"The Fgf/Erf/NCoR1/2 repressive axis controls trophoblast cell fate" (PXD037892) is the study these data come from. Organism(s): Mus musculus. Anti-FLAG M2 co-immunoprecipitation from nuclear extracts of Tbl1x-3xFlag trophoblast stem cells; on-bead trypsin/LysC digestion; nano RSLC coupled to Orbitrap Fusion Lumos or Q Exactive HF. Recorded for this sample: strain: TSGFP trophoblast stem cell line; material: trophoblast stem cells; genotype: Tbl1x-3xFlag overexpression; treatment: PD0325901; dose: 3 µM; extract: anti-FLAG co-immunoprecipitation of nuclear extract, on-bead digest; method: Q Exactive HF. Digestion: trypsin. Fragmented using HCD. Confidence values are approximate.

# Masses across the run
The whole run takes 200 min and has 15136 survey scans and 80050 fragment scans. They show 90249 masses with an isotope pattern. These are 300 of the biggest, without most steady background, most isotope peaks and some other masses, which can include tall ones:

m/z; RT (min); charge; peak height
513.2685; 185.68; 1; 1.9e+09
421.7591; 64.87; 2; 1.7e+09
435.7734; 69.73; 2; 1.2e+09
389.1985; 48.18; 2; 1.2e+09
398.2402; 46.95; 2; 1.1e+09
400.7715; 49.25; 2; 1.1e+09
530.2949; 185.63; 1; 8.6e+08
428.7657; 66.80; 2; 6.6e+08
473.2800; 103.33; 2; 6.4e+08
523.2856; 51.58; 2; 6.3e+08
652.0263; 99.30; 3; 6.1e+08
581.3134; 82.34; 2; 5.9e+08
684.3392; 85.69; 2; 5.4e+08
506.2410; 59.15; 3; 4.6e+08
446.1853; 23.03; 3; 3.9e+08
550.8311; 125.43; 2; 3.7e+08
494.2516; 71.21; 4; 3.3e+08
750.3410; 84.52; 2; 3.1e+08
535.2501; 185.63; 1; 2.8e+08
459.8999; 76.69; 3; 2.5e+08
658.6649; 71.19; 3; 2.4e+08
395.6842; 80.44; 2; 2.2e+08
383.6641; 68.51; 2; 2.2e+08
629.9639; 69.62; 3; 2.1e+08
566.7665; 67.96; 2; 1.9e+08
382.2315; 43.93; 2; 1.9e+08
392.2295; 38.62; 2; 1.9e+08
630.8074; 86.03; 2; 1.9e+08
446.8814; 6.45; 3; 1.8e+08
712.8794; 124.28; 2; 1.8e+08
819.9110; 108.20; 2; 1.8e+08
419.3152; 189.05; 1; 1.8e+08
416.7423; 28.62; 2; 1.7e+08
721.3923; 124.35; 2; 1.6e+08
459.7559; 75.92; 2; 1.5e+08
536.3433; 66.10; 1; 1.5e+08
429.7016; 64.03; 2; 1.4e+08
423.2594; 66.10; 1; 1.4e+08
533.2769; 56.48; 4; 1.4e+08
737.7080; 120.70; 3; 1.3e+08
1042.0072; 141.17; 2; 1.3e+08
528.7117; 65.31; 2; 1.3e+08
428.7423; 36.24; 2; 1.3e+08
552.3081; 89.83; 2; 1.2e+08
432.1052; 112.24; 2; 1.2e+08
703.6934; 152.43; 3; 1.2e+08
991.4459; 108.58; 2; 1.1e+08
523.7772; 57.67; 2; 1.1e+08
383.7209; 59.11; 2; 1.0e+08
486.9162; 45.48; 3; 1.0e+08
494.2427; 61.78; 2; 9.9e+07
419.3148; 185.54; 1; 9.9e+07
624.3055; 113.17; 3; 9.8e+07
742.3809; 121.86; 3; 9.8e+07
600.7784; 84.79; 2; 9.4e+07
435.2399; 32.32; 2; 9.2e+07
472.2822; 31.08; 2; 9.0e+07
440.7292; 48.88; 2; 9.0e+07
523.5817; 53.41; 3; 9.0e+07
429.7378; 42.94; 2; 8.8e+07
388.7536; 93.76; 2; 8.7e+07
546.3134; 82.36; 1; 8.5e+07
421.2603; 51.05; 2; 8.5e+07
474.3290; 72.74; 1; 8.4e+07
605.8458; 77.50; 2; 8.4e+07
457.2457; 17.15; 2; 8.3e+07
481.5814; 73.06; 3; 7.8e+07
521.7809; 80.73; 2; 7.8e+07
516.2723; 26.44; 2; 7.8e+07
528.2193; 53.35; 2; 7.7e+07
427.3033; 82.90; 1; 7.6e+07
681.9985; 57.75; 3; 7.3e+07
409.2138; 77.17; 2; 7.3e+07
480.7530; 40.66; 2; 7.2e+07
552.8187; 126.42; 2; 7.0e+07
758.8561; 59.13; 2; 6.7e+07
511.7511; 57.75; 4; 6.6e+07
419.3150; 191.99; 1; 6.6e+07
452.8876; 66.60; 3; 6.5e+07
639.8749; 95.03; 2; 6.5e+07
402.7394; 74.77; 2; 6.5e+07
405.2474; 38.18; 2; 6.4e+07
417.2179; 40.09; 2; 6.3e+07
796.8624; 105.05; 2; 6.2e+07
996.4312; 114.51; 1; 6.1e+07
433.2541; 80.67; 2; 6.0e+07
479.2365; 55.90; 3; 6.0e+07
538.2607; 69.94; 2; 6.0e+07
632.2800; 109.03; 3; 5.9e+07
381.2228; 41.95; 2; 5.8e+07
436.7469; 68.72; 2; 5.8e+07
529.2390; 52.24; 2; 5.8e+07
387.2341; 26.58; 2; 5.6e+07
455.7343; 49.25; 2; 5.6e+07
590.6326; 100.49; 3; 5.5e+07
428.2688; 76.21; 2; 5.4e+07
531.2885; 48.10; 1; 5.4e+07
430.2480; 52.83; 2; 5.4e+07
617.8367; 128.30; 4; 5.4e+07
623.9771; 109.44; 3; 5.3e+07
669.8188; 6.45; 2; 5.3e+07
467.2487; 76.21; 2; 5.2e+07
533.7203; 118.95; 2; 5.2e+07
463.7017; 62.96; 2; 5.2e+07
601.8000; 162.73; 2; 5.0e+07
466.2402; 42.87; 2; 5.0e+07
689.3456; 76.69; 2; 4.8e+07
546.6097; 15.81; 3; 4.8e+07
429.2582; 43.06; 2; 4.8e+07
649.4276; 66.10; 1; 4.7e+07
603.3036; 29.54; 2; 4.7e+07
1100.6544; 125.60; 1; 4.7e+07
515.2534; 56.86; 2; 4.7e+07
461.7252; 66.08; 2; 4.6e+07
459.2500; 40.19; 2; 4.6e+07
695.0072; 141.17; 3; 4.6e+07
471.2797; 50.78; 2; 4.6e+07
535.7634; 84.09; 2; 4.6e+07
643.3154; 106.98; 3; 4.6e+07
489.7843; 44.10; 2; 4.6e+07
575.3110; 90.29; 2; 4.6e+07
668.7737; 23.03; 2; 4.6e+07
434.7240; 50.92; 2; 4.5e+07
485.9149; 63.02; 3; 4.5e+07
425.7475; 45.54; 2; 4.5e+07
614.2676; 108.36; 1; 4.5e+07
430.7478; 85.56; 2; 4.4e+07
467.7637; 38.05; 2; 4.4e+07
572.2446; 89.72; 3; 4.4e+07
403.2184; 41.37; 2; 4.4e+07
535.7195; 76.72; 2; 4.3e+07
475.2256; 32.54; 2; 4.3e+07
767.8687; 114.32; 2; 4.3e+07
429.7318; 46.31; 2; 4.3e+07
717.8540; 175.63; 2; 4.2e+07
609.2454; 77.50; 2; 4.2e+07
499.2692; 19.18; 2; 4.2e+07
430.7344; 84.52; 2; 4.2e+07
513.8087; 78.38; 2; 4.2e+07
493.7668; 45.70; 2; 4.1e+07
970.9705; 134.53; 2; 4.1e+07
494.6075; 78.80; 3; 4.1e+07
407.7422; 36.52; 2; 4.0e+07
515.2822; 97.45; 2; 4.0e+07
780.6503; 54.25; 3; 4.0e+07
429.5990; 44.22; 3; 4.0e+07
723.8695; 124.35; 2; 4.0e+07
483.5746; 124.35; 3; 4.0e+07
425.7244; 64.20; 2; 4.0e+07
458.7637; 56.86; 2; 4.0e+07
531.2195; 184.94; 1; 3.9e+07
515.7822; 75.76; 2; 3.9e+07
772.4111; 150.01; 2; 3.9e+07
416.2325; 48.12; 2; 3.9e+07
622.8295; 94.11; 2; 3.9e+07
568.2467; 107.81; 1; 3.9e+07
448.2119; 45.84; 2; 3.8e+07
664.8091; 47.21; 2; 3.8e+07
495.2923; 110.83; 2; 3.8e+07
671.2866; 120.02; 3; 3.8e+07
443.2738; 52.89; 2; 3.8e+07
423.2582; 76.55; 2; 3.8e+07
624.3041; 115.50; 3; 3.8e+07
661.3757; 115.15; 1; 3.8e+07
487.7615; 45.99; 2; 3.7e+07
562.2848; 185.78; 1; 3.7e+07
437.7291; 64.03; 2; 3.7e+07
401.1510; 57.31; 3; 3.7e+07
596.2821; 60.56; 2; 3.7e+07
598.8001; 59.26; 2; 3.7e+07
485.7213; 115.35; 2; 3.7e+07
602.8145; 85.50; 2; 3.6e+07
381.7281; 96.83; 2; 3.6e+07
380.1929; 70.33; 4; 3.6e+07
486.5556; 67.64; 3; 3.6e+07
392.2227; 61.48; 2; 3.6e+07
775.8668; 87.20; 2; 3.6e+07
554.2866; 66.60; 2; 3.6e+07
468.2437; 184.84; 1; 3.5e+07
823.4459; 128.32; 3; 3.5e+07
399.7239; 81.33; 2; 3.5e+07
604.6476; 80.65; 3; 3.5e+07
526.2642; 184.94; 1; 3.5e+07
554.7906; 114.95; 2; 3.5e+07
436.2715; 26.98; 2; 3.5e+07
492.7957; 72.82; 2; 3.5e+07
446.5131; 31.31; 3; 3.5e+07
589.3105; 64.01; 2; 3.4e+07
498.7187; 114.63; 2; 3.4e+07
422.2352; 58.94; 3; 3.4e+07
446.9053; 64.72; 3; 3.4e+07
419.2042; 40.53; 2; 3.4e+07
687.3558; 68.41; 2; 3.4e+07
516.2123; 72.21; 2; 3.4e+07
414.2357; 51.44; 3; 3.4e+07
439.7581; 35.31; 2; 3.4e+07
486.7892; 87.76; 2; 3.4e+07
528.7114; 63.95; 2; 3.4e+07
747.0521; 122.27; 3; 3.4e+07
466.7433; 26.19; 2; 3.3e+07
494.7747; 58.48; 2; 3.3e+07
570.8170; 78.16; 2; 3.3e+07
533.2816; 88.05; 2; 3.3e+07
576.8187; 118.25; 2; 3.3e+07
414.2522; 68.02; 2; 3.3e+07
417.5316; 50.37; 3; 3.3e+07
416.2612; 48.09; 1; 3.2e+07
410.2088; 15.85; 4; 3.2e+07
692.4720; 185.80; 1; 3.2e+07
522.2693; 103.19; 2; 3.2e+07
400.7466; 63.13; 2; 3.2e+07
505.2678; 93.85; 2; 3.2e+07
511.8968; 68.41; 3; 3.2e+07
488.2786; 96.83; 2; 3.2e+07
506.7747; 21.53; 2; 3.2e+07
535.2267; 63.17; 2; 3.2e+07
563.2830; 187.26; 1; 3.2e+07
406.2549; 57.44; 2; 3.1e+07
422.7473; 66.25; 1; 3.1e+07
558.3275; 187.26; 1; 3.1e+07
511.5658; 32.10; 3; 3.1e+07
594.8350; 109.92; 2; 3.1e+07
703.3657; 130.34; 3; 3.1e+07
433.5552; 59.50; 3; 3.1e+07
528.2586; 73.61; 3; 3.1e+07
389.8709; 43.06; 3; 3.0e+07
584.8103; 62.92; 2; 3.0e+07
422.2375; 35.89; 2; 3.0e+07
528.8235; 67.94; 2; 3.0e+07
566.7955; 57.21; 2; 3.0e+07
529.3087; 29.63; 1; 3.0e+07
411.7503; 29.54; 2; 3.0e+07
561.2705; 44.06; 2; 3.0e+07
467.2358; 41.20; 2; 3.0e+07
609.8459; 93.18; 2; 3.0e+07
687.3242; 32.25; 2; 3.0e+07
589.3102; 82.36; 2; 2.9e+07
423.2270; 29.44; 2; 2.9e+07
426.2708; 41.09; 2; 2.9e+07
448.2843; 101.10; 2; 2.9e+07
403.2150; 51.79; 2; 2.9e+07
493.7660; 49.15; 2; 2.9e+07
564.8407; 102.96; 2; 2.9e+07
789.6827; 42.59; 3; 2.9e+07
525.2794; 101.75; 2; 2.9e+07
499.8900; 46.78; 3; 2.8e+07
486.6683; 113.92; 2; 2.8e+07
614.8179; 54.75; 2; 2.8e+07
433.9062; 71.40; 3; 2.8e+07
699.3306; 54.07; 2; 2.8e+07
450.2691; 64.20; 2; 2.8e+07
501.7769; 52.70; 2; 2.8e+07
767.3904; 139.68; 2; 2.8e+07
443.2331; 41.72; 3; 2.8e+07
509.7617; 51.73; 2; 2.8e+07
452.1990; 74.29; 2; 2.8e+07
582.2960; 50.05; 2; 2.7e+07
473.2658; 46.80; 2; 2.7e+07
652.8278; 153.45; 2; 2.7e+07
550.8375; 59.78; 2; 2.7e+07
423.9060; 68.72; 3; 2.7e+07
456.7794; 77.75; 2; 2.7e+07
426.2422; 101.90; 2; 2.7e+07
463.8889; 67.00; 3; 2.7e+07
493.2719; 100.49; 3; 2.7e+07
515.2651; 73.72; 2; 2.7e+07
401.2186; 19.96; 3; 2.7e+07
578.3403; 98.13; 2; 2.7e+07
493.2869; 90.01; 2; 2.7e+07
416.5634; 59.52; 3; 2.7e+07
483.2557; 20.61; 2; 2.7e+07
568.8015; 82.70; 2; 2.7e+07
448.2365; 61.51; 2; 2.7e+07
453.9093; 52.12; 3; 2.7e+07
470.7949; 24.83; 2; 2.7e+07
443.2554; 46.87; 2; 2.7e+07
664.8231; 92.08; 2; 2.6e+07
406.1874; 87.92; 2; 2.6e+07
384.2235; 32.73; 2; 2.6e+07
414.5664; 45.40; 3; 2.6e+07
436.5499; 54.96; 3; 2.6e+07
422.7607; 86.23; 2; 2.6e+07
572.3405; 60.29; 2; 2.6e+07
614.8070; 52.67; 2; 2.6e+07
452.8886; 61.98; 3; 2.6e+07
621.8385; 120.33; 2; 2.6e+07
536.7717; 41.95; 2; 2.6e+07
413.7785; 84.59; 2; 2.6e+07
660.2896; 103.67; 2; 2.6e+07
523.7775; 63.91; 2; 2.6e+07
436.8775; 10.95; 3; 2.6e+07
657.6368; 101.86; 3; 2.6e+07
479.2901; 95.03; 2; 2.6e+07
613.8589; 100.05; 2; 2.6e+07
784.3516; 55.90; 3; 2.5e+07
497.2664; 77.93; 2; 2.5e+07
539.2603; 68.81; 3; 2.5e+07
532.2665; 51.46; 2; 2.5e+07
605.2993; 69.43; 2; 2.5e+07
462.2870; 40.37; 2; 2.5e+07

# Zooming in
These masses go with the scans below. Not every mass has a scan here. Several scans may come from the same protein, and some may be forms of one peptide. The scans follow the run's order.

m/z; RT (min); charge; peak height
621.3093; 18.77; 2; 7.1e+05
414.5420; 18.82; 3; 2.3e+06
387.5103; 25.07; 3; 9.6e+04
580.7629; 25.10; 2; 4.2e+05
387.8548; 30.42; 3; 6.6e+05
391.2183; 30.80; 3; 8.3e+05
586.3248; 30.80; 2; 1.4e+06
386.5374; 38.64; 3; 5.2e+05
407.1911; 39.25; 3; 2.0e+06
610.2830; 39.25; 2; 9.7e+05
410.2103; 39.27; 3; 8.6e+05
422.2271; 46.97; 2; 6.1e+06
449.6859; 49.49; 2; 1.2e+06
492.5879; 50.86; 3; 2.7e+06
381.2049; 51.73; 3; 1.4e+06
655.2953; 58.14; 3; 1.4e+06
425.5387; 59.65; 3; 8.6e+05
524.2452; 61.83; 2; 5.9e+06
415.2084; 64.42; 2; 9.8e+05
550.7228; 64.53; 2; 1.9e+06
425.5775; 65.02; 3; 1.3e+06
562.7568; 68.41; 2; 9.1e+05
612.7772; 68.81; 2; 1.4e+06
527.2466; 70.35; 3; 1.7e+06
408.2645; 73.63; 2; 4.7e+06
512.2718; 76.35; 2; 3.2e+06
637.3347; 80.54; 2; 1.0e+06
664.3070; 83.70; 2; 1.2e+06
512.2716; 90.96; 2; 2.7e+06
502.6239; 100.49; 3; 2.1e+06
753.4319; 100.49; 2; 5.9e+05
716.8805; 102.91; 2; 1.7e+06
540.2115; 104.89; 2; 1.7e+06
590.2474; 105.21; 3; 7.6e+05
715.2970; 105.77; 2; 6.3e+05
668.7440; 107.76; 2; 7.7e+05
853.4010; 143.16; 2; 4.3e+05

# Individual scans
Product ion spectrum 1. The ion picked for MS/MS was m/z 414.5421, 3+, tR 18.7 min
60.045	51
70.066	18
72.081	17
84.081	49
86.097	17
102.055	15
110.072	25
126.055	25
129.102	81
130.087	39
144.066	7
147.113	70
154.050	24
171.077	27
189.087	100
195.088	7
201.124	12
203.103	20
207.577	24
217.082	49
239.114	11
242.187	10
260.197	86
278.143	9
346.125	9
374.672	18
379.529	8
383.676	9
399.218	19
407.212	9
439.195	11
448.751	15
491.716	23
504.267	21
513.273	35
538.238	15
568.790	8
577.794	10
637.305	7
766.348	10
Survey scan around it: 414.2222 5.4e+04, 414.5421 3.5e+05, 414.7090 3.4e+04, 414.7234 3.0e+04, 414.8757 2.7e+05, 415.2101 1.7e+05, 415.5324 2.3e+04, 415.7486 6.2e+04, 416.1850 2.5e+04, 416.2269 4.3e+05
Peaks accounted for: y1 (147.113), y2 (260.197), y4 (504.267), y6++ (399.218), y7++ (448.751), y8++ (513.273), y9++ (577.794), b2 (217.082), b3 (346.125), b8++ (491.716), y1-H2O (129.102), y1-NH3 (130.087), y2-H2O (242.187), y9-H2O++ (568.790), a1 (60.045), a2 (189.087), int HRED (538.238), imm V (72.081), imm K-NH3 (84.081), imm L/I (86.097), imm E (102.055), imm H (110.072)
Leading candidate: SEEVHREDLK (99%)

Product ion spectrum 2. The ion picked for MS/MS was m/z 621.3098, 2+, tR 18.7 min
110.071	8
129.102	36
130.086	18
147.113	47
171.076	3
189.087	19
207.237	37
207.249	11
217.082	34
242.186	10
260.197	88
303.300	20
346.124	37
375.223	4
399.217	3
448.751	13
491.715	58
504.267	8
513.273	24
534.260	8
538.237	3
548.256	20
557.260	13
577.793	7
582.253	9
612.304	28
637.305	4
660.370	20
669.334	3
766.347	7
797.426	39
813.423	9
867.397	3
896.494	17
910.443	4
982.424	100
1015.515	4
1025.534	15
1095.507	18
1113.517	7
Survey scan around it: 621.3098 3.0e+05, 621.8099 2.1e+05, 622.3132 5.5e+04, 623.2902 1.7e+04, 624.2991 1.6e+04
Same neutral mass as scan 1, at another charge and at about the same time. Shared peaks include that scan's b8++, y1, y2, y4, y6++, y7++, y8++ and y9++.
Peaks accounted for: y1 (147.113), y2 (260.197), y3 (375.223), y4 (504.267), y5 (660.370), y6 (797.426), y6++ (399.217), y7 (896.494), y7++ (448.751), y8 (1025.534), y8++ (513.273), y9++ (577.793), b2 (217.082), b3 (346.124), b5 (582.253), b7 (867.397), b8 (982.424), b8++ (491.715), b9 (1095.507), b9++ (548.256), y1-H2O (129.102), y1-NH3 (130.086), y2-H2O (242.186), a2 (189.087), precursor-H2O++ (612.304), int HRED (538.237), imm H (110.071)
Leading candidate: SEEVHREDLK (99%)

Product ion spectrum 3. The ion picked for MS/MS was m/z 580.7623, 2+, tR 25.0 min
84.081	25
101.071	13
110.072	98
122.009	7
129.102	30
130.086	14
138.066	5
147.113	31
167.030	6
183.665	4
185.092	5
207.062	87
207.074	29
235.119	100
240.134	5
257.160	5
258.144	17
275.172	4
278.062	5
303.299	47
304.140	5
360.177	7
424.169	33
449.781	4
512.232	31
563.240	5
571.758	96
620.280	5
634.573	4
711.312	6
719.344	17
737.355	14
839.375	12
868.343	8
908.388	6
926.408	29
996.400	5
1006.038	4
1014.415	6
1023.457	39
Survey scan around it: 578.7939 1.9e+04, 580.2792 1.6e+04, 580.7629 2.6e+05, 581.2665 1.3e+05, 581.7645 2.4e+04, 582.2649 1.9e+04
Peaks accounted for: y1 (147.113), y2 (275.172), y3 (424.169), y6 (711.312), y7 (839.375), y8 (926.408), y9 (1023.457), y9++ (512.232), b2 (235.119), b7 (737.355), b9 (1014.415), y1-H2O (129.102), y1-NH3 (130.086), y2-H2O (257.160), y2-NH3 (258.144), y8-H2O (908.388), b3-H2O (304.140), b6-H2O (620.280), b7-H2O (719.344), b7-H2O++ (360.177), b8-H2O (868.343), b9-H2O (996.400), precursor-H2O++ (571.758), int PS (185.092), int C(+45.99)Q (278.062), imm K-NH3 (84.081), imm Q (101.071), imm H (110.072)
Leading candidate: HPSQSTVC(+45.99)QK (99%)

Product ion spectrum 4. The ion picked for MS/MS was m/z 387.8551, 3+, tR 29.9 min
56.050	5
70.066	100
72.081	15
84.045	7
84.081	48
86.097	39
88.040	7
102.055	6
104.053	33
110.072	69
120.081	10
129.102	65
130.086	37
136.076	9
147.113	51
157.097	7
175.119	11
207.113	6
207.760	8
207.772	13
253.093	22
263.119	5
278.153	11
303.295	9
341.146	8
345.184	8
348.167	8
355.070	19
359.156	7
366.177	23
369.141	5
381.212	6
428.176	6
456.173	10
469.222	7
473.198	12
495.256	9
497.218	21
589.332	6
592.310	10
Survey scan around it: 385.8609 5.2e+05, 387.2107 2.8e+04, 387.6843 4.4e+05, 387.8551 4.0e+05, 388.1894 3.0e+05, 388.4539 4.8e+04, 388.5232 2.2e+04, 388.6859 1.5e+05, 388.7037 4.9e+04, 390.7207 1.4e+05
Peaks accounted for: y1 (147.113), y3 (381.212), y4 (495.256), y5 (592.310), y6++ (345.184), b3 (359.156), b4 (473.198), y1-H2O (129.102), y1-NH3 (130.086), b3-H2O (341.146), b4-NH3 (456.173), a1 (88.040), imm P (70.066), imm K-NH3 (84.081), imm F (120.081)
Leading candidate: DKDNPPNSFK (99%)

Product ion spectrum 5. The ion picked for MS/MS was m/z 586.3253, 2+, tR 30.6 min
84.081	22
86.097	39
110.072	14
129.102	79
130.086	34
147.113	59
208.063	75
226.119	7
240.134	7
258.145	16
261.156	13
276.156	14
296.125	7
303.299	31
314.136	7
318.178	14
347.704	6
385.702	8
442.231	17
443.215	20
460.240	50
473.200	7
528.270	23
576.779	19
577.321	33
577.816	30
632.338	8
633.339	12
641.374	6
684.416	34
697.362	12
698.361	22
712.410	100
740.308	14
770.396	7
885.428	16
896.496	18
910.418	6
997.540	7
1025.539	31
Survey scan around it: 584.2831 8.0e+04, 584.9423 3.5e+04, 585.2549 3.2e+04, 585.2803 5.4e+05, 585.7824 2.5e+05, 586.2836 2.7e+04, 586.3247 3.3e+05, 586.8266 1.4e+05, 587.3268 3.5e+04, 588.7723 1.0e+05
Peaks accounted for: y1 (147.113), y2 (276.156), y4 (460.240), b6 (641.374), b7 (712.410), b9 (896.496), b10 (1025.539), y1-H2O (129.102), y1-NH3 (130.086), y2-H2O (258.145), y4-H2O (442.231), y4-NH3 (443.215), y10-H2O (997.540), b7-H2O++ (347.704), a7 (684.416), precursor-H2O++ (577.321), precursor-NH3++ (577.816), int PSE-H2O (296.125), int PSE (314.136), imm K-NH3 (84.081), imm L/I (86.097)
Leading candidate: RGVLQSAPSEK (90%)

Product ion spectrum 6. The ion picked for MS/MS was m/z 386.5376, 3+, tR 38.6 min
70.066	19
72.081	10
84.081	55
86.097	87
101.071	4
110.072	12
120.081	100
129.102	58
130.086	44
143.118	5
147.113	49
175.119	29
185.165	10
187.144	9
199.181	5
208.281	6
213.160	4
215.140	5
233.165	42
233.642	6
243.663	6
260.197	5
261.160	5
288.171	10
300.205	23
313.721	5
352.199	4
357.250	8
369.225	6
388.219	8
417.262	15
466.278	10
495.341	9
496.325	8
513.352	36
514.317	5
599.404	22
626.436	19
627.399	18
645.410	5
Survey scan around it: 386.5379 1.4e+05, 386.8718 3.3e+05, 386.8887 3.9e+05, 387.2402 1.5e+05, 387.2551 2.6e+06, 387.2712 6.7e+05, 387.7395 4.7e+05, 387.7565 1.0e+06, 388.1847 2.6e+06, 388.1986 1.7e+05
Peaks accounted for: y1 (147.113), y4 (388.219), y1-H2O (129.102), y1-NH3 (130.086), imm P (70.066), imm K-NH3 (84.081), imm L/I (86.097), imm H (110.072)
Leading candidate: LSAHTM(+15.99)LPGSK (60%)

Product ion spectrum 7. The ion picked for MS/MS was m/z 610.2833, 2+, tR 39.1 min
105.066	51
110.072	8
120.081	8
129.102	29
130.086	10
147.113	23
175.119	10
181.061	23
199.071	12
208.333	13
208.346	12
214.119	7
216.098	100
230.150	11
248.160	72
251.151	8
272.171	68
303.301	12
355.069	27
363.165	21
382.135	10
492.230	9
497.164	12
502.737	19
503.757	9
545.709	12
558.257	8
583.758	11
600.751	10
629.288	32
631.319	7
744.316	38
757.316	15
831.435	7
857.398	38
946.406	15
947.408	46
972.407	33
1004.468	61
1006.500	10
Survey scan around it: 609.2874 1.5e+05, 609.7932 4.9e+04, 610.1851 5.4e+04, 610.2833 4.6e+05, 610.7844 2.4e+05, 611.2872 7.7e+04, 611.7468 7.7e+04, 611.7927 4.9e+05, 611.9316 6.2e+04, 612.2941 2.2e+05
Peaks accounted for: y1 (147.113), y2 (248.160), y4 (492.230), y5 (629.288), y6 (744.316), y7 (857.398), y8 (1004.468), y8++ (502.737), b2 (216.098), b3 (363.165), b8 (972.407), y1-H2O (129.102), y1-NH3 (130.086), y2-H2O (230.150), y9-NH3++ (558.257), b2-NH3 (199.071), int DHE (382.135), int DHED (497.164), imm H (110.072), imm F (120.081)
Leading candidate: SQFLDHEDTK (99%)

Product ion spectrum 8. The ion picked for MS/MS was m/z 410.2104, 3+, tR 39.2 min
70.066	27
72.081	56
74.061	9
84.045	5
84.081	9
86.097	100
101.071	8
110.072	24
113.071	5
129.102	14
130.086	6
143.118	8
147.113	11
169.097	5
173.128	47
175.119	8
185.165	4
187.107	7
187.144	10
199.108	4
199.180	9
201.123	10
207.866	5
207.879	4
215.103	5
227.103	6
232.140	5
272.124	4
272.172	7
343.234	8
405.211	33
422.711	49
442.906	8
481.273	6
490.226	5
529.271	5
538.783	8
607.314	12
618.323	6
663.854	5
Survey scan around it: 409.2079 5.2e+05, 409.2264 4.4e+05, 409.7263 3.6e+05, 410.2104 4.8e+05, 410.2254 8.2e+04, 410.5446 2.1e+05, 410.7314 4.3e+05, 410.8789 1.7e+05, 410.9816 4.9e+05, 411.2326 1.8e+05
Peaks accounted for: y1 (175.119), y2 (232.140), y4 (490.226), y5 (618.323), y7++ (422.711), b2 (215.103), b3 (272.124), a2 (187.107), int PE-CO (199.108), int PE (227.103), imm P (70.066), imm V (72.081), imm E-H2O (84.045), imm K-NH3 (84.081), imm L/I (86.097)
Leading candidate: VDGLPEKEEGR (99%)

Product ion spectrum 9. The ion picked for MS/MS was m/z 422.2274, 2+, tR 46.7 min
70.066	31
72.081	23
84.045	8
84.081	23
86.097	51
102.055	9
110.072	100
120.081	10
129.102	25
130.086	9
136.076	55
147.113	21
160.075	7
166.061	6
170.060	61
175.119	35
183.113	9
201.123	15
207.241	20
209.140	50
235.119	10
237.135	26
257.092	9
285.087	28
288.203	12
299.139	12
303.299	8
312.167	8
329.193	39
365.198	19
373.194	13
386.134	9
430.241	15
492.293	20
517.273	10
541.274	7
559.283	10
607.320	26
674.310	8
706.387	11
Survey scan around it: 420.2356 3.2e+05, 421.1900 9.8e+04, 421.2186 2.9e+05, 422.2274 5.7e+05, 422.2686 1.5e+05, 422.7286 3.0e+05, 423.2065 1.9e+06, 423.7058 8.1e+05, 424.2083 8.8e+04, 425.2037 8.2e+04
Peaks accounted for: y1 (175.119), y2 (288.203), y4 (492.293), y5 (607.320), y6 (706.387), b2 (237.135), a2 (209.140), imm V (72.081), imm L/I (86.097), imm H (110.072), imm F (120.081)
Leading candidate: HVDGFLR (99%)

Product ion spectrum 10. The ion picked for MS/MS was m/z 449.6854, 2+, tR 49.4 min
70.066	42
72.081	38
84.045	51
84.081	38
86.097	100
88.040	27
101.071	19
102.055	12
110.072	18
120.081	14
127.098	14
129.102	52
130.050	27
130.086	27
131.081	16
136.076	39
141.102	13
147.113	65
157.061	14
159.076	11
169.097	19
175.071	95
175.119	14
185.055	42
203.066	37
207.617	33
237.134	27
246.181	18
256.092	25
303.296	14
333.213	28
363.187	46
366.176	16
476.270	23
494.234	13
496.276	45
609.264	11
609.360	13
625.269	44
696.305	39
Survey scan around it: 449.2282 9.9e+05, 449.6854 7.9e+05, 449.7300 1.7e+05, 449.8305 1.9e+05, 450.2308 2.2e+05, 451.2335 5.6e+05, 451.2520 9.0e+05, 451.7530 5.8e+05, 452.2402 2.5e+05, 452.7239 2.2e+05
Peaks accounted for: y1 (147.113), y3 (363.187), y4 (476.270), y5 (625.269), y6 (696.305), b2 (203.066), y1-H2O (129.102), y1-NH3 (130.086), b2-H2O (185.055), b3-H2O (256.092), a1 (88.040), a2 (175.071), int SA-CO (131.081), int SA (159.076), imm E-H2O (84.045), imm K-NH3 (84.081), imm L/I (86.097), imm E (102.055)
Leading candidate: DSAC(+45.99)LSEK (99%)

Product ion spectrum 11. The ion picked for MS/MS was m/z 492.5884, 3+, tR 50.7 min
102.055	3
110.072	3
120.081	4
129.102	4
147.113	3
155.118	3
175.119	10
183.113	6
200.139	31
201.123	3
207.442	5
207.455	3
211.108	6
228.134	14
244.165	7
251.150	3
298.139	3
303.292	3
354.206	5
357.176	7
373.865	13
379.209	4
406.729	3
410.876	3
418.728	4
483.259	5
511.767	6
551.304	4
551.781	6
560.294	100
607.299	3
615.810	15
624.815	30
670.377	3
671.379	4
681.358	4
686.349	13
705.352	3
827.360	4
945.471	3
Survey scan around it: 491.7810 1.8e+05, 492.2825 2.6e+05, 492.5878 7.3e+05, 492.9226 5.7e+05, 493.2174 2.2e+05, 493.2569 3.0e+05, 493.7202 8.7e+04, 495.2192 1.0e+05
Peaks accounted for: y1 (175.119), y5 (551.304), y6++ (354.206), y7++ (418.728), y8++ (511.767), y9++ (560.294), y9+++ (373.865), y10++ (624.815), y11++ (681.358), b2 (228.134), b3 (357.176), b10++ (615.810), y9-NH3++ (551.781), b2-NH3 (211.108), a2 (200.139), imm E (102.055), imm H (110.072)
Leading candidate: NLEPWERPHAAR (99%)

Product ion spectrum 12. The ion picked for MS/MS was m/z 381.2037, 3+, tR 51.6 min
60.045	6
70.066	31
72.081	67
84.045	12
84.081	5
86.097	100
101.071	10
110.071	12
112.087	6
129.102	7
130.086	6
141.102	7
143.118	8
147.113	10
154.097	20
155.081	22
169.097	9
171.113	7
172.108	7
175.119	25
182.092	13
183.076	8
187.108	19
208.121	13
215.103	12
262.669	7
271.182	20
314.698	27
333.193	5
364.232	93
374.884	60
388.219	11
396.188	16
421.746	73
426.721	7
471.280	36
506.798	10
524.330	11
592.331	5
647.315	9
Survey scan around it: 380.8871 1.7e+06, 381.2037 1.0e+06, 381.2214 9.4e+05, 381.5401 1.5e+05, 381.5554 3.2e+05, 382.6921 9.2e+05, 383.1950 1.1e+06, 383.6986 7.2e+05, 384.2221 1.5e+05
Peaks accounted for: y1 (147.113), y4 (388.219), y1-H2O (129.102), y1-NH3 (130.086), y8-H2O++ (426.721), imm S (60.045), imm P (70.066), imm K-NH3 (84.081), imm L/I (86.097), imm H (110.071)
Leading candidate: LSAHTMLPGSK (60%)

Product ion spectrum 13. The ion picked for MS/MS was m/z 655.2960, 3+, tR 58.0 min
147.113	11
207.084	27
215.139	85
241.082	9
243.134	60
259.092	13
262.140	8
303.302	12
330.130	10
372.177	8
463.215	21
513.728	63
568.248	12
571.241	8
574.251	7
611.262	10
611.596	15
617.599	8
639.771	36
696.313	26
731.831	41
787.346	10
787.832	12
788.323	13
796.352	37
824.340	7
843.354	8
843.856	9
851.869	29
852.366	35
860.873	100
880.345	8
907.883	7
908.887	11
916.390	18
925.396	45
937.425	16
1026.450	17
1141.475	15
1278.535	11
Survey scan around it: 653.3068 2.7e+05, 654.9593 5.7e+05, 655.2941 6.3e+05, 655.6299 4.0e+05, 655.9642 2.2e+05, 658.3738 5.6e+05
Peaks accounted for: y1 (147.113), y2 (262.140), y4 (463.215), y8 (1026.450), y8++ (513.728), y9 (1141.475), y9++ (571.241), y10 (1278.535), y10++ (639.771), y11++ (696.313), y12++ (731.831), y13++ (796.352), y14++ (860.873), y14+++ (574.251), y15++ (925.396), b2 (243.134), b3 (372.177), b8 (937.425), b15++ (908.887), y13-H2O++ (787.346), y13-NH3++ (787.832), y14-H2O++ (851.869), y14-NH3++ (852.366), y15-H2O++ (916.390), a2 (215.139), int EE-H2O (241.082), int EE (259.092), int EEA (330.130)
Leading candidate: LEEEALHDYREDSNDK isolated at M+1 (99%)

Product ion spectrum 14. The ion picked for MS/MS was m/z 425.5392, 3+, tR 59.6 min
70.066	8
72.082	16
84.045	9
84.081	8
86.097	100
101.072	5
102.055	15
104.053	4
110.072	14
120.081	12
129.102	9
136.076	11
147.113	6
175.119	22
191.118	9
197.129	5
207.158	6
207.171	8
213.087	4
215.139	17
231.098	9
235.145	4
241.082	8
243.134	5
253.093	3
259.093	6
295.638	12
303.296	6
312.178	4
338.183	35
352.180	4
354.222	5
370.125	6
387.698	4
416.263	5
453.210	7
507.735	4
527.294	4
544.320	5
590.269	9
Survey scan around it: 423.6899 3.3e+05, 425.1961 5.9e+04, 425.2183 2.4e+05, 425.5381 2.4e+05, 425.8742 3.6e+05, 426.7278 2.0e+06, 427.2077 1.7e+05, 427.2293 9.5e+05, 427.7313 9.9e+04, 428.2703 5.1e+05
Peaks accounted for: y1 (175.119), y2 (338.183), y3 (453.210), y4 (590.269), y4++ (295.638), y5++ (352.180), y6++ (387.698), b2 (243.134), y8-H2O++ (507.735), a2 (215.139), int EE-CO (231.098), int EE-H2O (241.082), int HD (253.093), int EE (259.093), imm E-H2O (84.045), imm L/I (86.097), imm E (102.055), imm H (110.072), imm Y (136.076)
Leading candidate: LEEEALHDYR (99%)

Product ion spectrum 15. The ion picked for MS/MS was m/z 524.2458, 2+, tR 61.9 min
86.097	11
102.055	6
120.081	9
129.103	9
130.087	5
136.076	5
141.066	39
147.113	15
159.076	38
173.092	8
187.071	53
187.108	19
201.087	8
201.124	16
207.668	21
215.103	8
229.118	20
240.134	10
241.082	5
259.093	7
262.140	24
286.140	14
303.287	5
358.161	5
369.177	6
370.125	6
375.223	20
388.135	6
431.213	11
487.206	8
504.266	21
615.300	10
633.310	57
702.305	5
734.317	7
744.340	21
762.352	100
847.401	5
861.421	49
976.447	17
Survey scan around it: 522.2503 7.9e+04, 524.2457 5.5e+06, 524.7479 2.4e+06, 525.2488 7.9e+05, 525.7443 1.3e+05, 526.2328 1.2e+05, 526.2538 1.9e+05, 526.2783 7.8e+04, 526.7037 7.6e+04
Peaks accounted for: y1 (147.113), y2 (262.140), y3 (375.223), y4 (504.266), y5 (633.310), y6 (762.352), y7 (861.421), y7++ (431.213), y8 (976.447), b2 (187.071), b3 (286.140), y1-H2O (129.103), y1-NH3 (130.087), y5-H2O (615.300), y6-H2O (744.340), a2 (159.076), int DV-CO (187.108), int VE-CO (201.124), int DV (215.103), int VE (229.118), int EE-H2O (241.082), int EE (259.093), int VEE (358.161), int EEE-H2O (370.125), int EEE (388.135), int VEEE (487.206), imm L/I (86.097), imm E (102.055)
Leading candidate: ADVEEELDK (99%)

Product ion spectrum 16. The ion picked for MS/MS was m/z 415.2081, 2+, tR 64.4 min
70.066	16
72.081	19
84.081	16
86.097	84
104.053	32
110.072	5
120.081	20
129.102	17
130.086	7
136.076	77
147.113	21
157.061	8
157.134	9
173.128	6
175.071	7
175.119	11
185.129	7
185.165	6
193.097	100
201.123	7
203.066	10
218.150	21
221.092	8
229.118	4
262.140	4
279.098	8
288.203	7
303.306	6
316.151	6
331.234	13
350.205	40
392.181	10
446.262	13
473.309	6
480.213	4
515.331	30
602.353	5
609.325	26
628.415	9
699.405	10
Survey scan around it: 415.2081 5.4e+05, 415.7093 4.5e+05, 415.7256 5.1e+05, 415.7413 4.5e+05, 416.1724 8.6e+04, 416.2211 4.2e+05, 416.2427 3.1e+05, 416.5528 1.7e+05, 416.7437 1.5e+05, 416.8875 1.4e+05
Peaks accounted for: y1 (147.113), y2 (218.150), y3 (331.234), y4 (446.262), y5 (609.325), b2 (221.092), y1-H2O (129.102), y1-NH3 (130.086), y2-NH3 (201.123), a2 (193.097), int IA-CO (157.134), int IA (185.129), int DI (229.118), int YD (279.098), int YDI (392.181), imm K-NH3 (84.081), imm L/I (86.097), imm Y (136.076)
Leading candidate: GYYDIAK (90%)

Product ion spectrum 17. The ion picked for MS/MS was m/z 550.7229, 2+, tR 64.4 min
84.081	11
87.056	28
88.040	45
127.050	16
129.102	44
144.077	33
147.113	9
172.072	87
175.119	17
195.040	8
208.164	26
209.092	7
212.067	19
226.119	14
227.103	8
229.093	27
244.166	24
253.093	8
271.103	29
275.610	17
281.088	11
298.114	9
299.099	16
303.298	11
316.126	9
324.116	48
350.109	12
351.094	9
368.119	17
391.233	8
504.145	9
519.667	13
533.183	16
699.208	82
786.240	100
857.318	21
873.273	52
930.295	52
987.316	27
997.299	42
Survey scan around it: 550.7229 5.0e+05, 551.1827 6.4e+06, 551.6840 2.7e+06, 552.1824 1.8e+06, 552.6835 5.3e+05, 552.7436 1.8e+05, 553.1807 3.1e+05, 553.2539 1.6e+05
Peaks accounted for: y1 (147.113), y2 (244.166), y3 (391.233), y7 (857.318), y1-H2O (129.102), b2-H2O (226.119), b2-NH3 (227.103), a1 (88.040), imm K-NH3 (84.081)
Leading candidate: DKSDC(+45.99)DFPK (90%)
Probably co-isolated: NGGSSC(+45.99)PEC(+45.99)R, charge 2, m/z 551.18; its peaks: b2 (172.072), y1 (175.119), b3 (229.093), b4 (316.126), y2 (324.116), y5 (699.208), y6 (786.240), y7 (873.273), y8 (930.295), y9 (987.316)

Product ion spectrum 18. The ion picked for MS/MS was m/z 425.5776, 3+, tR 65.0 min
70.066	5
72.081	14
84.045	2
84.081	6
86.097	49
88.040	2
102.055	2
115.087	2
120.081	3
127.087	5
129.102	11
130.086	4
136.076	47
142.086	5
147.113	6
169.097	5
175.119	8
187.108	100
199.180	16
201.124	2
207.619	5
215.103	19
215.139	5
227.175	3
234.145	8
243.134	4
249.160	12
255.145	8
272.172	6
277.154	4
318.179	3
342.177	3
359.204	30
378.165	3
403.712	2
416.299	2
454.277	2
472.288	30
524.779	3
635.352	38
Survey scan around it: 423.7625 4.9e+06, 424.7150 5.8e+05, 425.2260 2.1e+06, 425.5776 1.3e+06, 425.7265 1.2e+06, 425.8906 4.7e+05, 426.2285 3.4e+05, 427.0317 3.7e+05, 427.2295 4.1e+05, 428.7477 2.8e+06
Peaks accounted for: y1 (147.113), y2 (234.145), y7++ (403.712), y9++ (524.779), b2 (227.175), y1-H2O (129.102), y1-NH3 (130.086), a2 (199.180), imm V (72.081), imm E-H2O (84.045), imm K-NH3 (84.081), imm L/I (86.097), imm D (88.040), imm E (102.055)
Leading candidate: LILETVKEDSK (90%)

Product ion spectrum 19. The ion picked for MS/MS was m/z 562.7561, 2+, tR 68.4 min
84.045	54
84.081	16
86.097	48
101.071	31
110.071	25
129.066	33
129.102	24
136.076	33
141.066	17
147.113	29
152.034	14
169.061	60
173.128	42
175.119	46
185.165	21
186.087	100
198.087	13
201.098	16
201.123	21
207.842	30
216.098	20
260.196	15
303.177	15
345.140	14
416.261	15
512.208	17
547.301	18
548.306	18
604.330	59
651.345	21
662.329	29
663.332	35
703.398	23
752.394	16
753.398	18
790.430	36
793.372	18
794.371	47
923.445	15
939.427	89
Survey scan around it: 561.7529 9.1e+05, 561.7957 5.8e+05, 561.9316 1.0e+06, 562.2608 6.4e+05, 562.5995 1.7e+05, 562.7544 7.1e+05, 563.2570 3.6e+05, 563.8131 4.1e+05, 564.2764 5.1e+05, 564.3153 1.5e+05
Peaks accounted for: y1 (147.113), y2 (260.196), y5 (604.330), y6 (703.398), y7 (790.430), y8 (939.427), b2 (186.087), y1-H2O (129.102), b2-NH3 (169.061), int SQE (345.140), imm E-H2O (84.045), imm K-NH3 (84.081), imm L/I (86.097), imm Q (101.071)
Leading candidate: GQC(+45.99)SVSQELK (99%)
Probably co-isolated: GGSQMDMLQR, charge 2, m/z 561.75; its peaks: y1 (175.119), y2 (303.177), y3 (416.261), y4 (547.301), y5 (662.329), y6 (793.372)

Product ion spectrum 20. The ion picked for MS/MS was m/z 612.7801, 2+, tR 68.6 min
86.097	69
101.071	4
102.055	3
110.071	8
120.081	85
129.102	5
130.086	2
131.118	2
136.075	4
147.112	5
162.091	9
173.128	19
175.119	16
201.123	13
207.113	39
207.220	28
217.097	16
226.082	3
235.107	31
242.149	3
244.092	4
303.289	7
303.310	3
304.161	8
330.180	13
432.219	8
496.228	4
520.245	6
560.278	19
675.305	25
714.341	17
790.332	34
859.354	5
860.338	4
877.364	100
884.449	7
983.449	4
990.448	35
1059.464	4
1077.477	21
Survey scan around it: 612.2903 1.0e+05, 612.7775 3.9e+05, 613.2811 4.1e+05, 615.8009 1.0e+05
Peaks accounted for: y1 (175.119), y2 (304.161), y3 (432.219), y4 (560.278), y5 (675.305), y6 (790.332), y7 (877.364), y8 (990.448), y9 (1077.477), b2 (235.107), y7-H2O (859.354), y7-NH3 (860.338), y9-H2O (1059.464), b2-H2O (217.097), b3-H2O (330.180), a2 (207.113), int SL-CO (173.128), int SL (201.123), int DQ (244.092), imm L/I (86.097), imm Q (101.071), imm E (102.055), imm F (120.081)
Leading candidate: FSLSDDQQER (99%)

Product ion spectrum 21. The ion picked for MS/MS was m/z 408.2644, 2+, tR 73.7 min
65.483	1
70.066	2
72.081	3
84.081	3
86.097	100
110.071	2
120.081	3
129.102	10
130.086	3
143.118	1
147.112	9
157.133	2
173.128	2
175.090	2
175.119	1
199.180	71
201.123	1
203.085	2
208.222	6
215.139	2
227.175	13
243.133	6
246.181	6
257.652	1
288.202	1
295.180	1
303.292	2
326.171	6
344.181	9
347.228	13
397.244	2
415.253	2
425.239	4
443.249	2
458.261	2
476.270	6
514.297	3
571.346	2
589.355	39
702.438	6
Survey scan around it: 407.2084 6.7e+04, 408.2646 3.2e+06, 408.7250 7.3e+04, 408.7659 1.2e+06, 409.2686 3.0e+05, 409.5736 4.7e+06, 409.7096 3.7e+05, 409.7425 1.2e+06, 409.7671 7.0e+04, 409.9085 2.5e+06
Against scan 18, the neutral mass is about 459.20 Da lighter. The peaks in common include scan 18's b2 and y1. Shifted by that mass, divided by the ion's charge: that scan's y9++ to 295.180 (y5++ here).
Peaks accounted for: y1 (147.112), y2 (246.181), y3 (347.228), y4 (476.270), y5 (589.355), y5++ (295.180), y6 (702.438), b2 (227.175), y1-H2O (129.102), y1-NH3 (130.086), y4-H2O (458.261), y5-H2O (571.346), a2 (199.180), int TV-CO (173.128), int TV (201.123), int LE-CO (215.139), int LE (243.133), int LET-H2O (326.171), int LET (344.181), int LETV (443.249), imm V (72.081), imm K-NH3 (84.081), imm L/I (86.097)
Leading candidate: LILETVK (99%)

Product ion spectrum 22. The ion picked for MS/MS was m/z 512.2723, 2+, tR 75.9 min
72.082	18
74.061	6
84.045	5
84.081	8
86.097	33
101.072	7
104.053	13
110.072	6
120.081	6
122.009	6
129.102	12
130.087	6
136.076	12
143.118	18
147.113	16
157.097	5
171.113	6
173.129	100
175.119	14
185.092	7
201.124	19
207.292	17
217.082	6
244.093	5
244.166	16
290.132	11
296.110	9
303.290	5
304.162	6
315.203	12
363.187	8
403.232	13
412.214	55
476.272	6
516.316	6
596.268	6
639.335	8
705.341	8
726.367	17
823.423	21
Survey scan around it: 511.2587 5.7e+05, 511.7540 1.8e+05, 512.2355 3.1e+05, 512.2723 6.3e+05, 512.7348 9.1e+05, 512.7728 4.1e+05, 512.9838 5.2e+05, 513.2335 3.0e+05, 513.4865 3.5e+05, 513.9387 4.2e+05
Peaks accounted for: y1 (147.113), y3 (363.187), y4 (476.272), y5 (639.335), y6 (726.367), y7 (823.423), y7++ (412.214), b2 (201.124), y1-H2O (129.102), y1-NH3 (130.087), a2 (173.129), int PS-CO (157.097), int PS (185.092), int SE (217.082), imm E-H2O (84.045), imm K-NH3 (84.081), imm L/I (86.097), imm Y (136.076)
Leading candidate: SIPSYLSEK (99%)

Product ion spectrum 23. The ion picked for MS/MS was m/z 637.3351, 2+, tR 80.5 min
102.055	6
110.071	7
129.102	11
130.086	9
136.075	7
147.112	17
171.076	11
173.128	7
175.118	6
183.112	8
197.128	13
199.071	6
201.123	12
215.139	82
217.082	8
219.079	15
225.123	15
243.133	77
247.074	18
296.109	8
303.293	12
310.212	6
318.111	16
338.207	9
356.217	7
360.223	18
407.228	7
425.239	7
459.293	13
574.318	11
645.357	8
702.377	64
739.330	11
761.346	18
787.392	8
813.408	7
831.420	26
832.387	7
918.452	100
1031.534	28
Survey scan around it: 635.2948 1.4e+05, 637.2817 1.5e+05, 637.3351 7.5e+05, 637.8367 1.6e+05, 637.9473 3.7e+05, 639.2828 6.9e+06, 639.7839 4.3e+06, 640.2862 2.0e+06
Peaks accounted for: y1 (147.112), y3 (360.223), y4 (459.293), y5 (574.318), y6 (645.357), y7 (702.377), y8 (831.420), y9 (918.452), y10 (1031.534), b2 (243.133), b3 (356.217), y1-H2O (129.102), y1-NH3 (130.086), y8-H2O (813.408), b2-H2O (225.123), b3-H2O (338.207), b4-H2O (425.239), a1 (102.055), a2 (215.139), int IS-CO (173.128), int IS-H2O (183.112), int SE-H2O (199.071), int IS (201.123), int SE (217.082)
Leading candidate: ELISEGADVNVK (99%)

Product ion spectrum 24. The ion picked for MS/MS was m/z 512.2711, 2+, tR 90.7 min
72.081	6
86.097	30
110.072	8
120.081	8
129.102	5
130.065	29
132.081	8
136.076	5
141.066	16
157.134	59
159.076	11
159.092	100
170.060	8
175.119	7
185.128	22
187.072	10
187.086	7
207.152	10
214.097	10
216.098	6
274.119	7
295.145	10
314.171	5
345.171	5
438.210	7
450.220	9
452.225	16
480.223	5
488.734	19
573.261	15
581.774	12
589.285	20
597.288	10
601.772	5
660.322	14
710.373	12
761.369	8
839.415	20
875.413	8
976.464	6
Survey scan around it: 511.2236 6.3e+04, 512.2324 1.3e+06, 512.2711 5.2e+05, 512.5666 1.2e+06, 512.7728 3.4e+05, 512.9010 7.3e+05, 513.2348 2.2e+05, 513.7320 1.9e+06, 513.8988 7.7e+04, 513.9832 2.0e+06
Peaks accounted for: y4 (450.220), y5 (597.288), y6 (710.373), y7 (839.415), b2 (185.128), b3 (314.171), y1-H2O (129.102), a2 (157.134), imm L/I (86.097), imm F (120.081)
Leading candidate: AIELFSSEK (99%)
Probably co-isolated: ADWWTNTAHYNR, charge 3, m/z 512.23; its peaks: y1 (175.119), b2 (187.072), y3 (452.225), y4 (589.285), y5 (660.322), y6 (761.369), y7 (875.413), y8 (976.464)

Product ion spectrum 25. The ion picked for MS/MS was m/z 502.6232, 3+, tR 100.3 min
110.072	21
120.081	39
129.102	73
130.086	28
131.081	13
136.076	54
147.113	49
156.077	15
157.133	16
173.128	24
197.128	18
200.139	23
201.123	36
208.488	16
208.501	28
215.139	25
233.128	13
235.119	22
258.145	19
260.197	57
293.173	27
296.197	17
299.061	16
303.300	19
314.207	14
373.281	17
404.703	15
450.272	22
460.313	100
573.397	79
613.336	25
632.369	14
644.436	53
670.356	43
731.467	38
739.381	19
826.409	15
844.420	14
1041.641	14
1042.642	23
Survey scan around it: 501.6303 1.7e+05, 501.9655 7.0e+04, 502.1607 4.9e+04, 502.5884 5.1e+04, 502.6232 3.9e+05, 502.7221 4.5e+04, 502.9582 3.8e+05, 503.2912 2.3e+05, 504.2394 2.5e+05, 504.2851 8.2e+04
Peaks accounted for: y1 (147.113), y2 (260.197), y3 (373.281), y4 (460.313), y5 (573.397), y6 (644.436), y7 (731.467), y12++ (632.369), y1-H2O (129.102), y1-NH3 (130.086), y6-NH3++ (314.207), b4-H2O (450.272), b5-H2O (613.336), b6-H2O (670.356), b8-H2O (844.420), a2 (215.139), int IS-CO (173.128), int IS (201.123), imm Y (136.076)
Leading candidate: ELKPYGSSAISILK (99%)

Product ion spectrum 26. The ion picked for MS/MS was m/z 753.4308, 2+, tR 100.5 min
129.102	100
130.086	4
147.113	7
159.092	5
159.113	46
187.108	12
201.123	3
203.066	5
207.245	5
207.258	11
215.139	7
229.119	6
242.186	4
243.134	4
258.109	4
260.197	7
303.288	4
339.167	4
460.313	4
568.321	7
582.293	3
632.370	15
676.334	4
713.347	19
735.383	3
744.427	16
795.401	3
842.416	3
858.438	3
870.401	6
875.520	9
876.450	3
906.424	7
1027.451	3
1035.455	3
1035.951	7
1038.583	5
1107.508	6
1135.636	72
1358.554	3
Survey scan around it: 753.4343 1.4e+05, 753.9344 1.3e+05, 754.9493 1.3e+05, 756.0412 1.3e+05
Same neutral mass as scan 25, in a different charge state and at about the same time. Recurring here: that scan's y1, y2, y4 and y12++.
Peaks accounted for: y1 (147.113), y2 (260.197), y4 (460.313), y9 (875.520), y10 (1038.583), y11 (1135.636), y11++ (568.321), y12++ (632.370), b2 (243.134), y1-H2O (129.102), y1-NH3 (130.086), y2-H2O (242.186), a2 (215.139), precursor-H2O++ (744.427)
Leading candidate: ELKPYGSSAISILK (99%)

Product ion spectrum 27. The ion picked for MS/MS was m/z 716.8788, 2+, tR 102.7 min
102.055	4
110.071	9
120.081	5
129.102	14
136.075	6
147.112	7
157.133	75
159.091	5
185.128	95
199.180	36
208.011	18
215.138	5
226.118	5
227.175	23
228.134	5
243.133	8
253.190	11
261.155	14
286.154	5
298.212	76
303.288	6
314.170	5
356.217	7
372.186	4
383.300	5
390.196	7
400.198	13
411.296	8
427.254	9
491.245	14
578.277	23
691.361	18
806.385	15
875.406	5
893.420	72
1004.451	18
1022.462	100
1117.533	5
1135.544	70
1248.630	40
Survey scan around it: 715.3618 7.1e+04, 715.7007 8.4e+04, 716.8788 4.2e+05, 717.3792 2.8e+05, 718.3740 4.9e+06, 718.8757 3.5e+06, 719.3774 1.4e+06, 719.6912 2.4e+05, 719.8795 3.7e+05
Peaks accounted for: y1 (147.112), y2 (261.155), y3 (390.196), y4 (491.245), y5 (578.277), y6 (691.361), y7 (806.385), y8 (893.420), y9 (1022.462), y10 (1135.544), y11 (1248.630), b2 (185.128), b3 (298.212), b4 (411.296), y1-H2O (129.102), y3-H2O (372.186), y8-H2O (875.406), y9-H2O (1004.451), y10-H2O (1117.533), a2 (157.133), a4 (383.300), int IL-CO (199.180), int LE-CO (215.138), int IL (227.175), int LE (243.133), int LLE (356.217), imm E (102.055)
Leading candidate: AILLESDLSTENK (99%)

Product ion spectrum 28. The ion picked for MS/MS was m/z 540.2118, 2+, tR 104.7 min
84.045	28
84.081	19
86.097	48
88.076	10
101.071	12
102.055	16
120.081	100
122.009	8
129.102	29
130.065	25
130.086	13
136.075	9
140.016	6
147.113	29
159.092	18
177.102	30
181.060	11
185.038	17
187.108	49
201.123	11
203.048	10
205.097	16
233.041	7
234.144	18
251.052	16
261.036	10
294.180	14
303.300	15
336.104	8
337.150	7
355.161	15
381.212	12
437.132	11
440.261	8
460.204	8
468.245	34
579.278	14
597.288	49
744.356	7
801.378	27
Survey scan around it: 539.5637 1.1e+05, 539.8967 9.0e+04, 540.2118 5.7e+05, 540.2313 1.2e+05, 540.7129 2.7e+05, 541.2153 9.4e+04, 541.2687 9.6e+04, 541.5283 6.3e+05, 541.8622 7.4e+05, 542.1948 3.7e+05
Peaks accounted for: y1 (147.113), y2 (294.180), y3 (381.212), y4 (468.245), y5 (597.288), y6 (744.356), y7 (801.378), y1-H2O (129.102), y1-NH3 (130.086), y5-H2O (579.278), b2-H2O (261.036), a1 (102.055), a2 (251.052), int GF-CO (177.102), int GF (205.097), imm E-H2O (84.045), imm K-NH3 (84.081), imm F (120.081)
Leading candidate: EC(+45.99)GFESSFK (99%)

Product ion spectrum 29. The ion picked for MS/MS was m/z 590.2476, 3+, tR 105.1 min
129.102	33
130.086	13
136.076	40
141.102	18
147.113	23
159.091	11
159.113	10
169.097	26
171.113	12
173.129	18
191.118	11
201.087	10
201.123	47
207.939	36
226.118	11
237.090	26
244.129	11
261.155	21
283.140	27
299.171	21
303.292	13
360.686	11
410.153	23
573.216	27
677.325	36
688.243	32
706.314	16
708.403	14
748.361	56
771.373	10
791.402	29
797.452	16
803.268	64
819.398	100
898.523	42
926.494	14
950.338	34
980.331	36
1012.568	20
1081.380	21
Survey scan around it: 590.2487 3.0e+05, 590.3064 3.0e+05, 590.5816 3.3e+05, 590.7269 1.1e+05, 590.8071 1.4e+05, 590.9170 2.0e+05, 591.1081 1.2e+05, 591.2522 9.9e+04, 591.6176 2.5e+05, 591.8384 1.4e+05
Peaks accounted for: y1 (147.113), y2 (261.155), y3 (410.153), y4 (573.216), y5 (688.243), y6 (803.268), y7 (950.338), b5 (677.325), b6 (748.361), b7 (819.398), y1-H2O (129.102), y1-NH3 (130.086), y2-NH3 (244.129), a7 (791.402), imm Y (136.076)
Leading candidate: LYREDAAFDDYC(+45.99)NK (99%)

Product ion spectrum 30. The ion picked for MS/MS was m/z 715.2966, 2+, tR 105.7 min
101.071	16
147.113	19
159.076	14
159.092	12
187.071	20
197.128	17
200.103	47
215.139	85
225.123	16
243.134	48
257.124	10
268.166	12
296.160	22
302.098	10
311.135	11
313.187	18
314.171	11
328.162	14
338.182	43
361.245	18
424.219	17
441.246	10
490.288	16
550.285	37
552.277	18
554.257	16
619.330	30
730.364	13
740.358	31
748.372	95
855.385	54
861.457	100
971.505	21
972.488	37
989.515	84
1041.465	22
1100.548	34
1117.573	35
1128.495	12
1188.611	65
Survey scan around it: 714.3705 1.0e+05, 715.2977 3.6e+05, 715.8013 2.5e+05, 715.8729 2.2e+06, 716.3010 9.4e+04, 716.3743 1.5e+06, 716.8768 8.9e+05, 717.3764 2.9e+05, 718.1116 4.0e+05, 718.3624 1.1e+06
Peaks accounted for: y2 (338.182), y4 (554.257), y6 (740.358), y7 (855.385), y8 (1041.465), y9 (1128.495), b2 (187.071), b3 (302.098), a2 (159.076), imm W (159.092)
Leading candidate: GEDSWDSVTDYR (99%)
Probably co-isolated: ELAQQIEEETIK, charge 2, m/z 715.87; its peaks: y1 (147.113), b2 (243.134), b3 (314.171), y3 (361.245), y4 (490.288), y5 (619.330), y6 (748.372), y7 (861.457), y8 (989.515), y9 (1117.573), y10 (1188.611)

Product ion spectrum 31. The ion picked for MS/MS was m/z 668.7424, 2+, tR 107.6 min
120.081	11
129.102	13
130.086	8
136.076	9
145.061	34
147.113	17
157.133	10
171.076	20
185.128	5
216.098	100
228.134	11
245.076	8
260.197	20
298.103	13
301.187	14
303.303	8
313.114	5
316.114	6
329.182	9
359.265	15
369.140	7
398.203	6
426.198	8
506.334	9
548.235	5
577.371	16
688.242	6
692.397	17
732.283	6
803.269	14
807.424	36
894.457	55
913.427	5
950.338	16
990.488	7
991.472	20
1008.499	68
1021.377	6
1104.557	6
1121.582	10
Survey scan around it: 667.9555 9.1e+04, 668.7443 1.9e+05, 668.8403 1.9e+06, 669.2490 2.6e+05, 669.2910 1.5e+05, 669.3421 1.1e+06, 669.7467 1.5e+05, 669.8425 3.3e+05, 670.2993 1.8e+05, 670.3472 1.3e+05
Compared with scan 29, this peptide measures about 432.25 Da lighter. Shared peaks include that scan's y1, y5, y6 and y7. Shifted by that mass: scan 29's b5 to 245.076 (b2 here), b6 to 316.114 (b3 here).
Peaks accounted for: y1 (147.113), y5 (688.242), y6 (803.269), y7 (950.338), y8 (1021.377), b2 (245.076), b3 (316.114), y1-H2O (129.102), y1-NH3 (130.086), b3-H2O (298.103), b4-H2O (369.140), imm F (120.081), imm Y (136.076)
Leading candidate: EDAAFDDYC(+45.99)NK (99%)

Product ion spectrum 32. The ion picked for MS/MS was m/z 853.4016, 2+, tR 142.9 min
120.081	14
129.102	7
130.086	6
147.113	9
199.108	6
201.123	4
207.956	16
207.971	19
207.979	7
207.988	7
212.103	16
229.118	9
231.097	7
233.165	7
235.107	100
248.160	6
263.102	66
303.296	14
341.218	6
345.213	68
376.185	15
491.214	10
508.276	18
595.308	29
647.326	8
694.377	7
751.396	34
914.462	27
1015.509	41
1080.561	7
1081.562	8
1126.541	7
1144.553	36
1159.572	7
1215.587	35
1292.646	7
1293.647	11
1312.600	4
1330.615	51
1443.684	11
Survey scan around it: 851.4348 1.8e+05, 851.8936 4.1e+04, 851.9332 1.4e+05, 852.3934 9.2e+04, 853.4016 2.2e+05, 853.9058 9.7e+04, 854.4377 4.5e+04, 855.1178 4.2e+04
Peaks accounted for: y1 (147.113), y2 (248.160), y3 (345.213), y4 (508.276), y5 (595.308), y6 (694.377), y7 (751.396), y8 (914.462), y9 (1015.509), y10 (1144.553), y11 (1215.587), y12 (1330.615), b2 (263.102), b3 (376.185), b4 (491.214), y1-H2O (129.102), y1-NH3 (130.086), y10-H2O (1126.541), y12-H2O (1312.600), a2 (235.107), int PT (199.108), int LD-CO (201.123), int LD (229.118), int ET (231.097), imm F (120.081)
Leading candidate: DFLDAETYGVSYPTK (99%)

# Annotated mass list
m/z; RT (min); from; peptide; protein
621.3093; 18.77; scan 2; SEEVHREDLK; Ankrd11
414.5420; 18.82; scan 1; SEEVHREDLK; Ankrd11
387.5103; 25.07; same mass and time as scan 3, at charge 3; HPSQSTVC(+45.99)QK; Ankrd11
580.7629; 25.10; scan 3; HPSQSTVC(+45.99)QK; Ankrd11
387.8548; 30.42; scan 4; DKDNPPNSFK; Ankrd11
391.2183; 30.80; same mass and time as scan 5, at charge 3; RGVLQSAPSEK; Ankrd11
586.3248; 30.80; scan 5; RGVLQSAPSEK; Ankrd11
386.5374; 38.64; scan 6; LSAHTM(+15.99)LPGSK (uncertain); Ankrd11, if the peptide is right
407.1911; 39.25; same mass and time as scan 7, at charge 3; SQFLDHEDTK; Ankrd11
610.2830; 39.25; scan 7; SQFLDHEDTK; Ankrd11
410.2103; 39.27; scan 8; VDGLPEKEEGR; Ankrd11
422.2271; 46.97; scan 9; HVDGFLR; Ankrd11
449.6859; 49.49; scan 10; DSAC(+45.99)LSEK; Ankrd11
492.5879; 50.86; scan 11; NLEPWERPHAAR; Ankrd11
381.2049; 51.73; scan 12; LSAHTMLPGSK (uncertain); Ankrd11, if the peptide is right
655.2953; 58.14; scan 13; LEEEALHDYREDSNDK isolated at M+1; Ankrd11
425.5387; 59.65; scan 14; LEEEALHDYR; Ankrd11
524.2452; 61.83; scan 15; ADVEEELDK; Ankrd11
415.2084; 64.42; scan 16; GYYDIAK; Ankrd11
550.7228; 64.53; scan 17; DKSDC(+45.99)DFPK; Ankrd11
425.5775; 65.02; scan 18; LILETVKEDSK; Ankrd11
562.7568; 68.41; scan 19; GQC(+45.99)SVSQELK; Ankrd11
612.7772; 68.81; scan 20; FSLSDDQQER; Ankrd11
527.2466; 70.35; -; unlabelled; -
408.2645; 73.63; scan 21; LILETVK; Ankrd11
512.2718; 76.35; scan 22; SIPSYLSEK; Ankrd11
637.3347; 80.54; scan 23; ELISEGADVNVK; Ankrd11
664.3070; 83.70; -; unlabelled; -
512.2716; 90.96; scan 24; AIELFSSEK; Ankrd11
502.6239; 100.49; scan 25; ELKPYGSSAISILK; Ankrd11
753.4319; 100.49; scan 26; ELKPYGSSAISILK; Ankrd11
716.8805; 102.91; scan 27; AILLESDLSTENK; Ankrd11
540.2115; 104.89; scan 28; EC(+45.99)GFESSFK; Ankrd11
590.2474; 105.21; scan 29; LYREDAAFDDYC(+45.99)NK; Ankrd11
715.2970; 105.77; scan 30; GEDSWDSVTDYR; Ankrd11
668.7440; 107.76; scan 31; EDAAFDDYC(+45.99)NK; Ankrd11
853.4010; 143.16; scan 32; DFLDAETYGVSYPTK; Ankrd11

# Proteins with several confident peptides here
- Scans 1, 2, 3, 4, 5, 7, 8, 9, 10, 11, 13, 14, 15, 16, 17, 18, 19, 20, 21, 22, 23, 24, 25, 26, 27, 28, 29, 30, 31 and 32: 28 peptides of Ankyrin repeat domain-containing protein 11 (Ankrd11, E9Q4F7). These scans cover residues 139-148, 186-197, 212-218, 601-611, 648-657, 675-687, 811-844, 858-869, 879-889, 932-940, 961-1000, 1137-1147, 1280-1295, 1332-1339, 1393-1425, 1442-1455, 1478-1484 and 1496-1505 of its 2643 residues. Scans 6 and 12 may belong here too.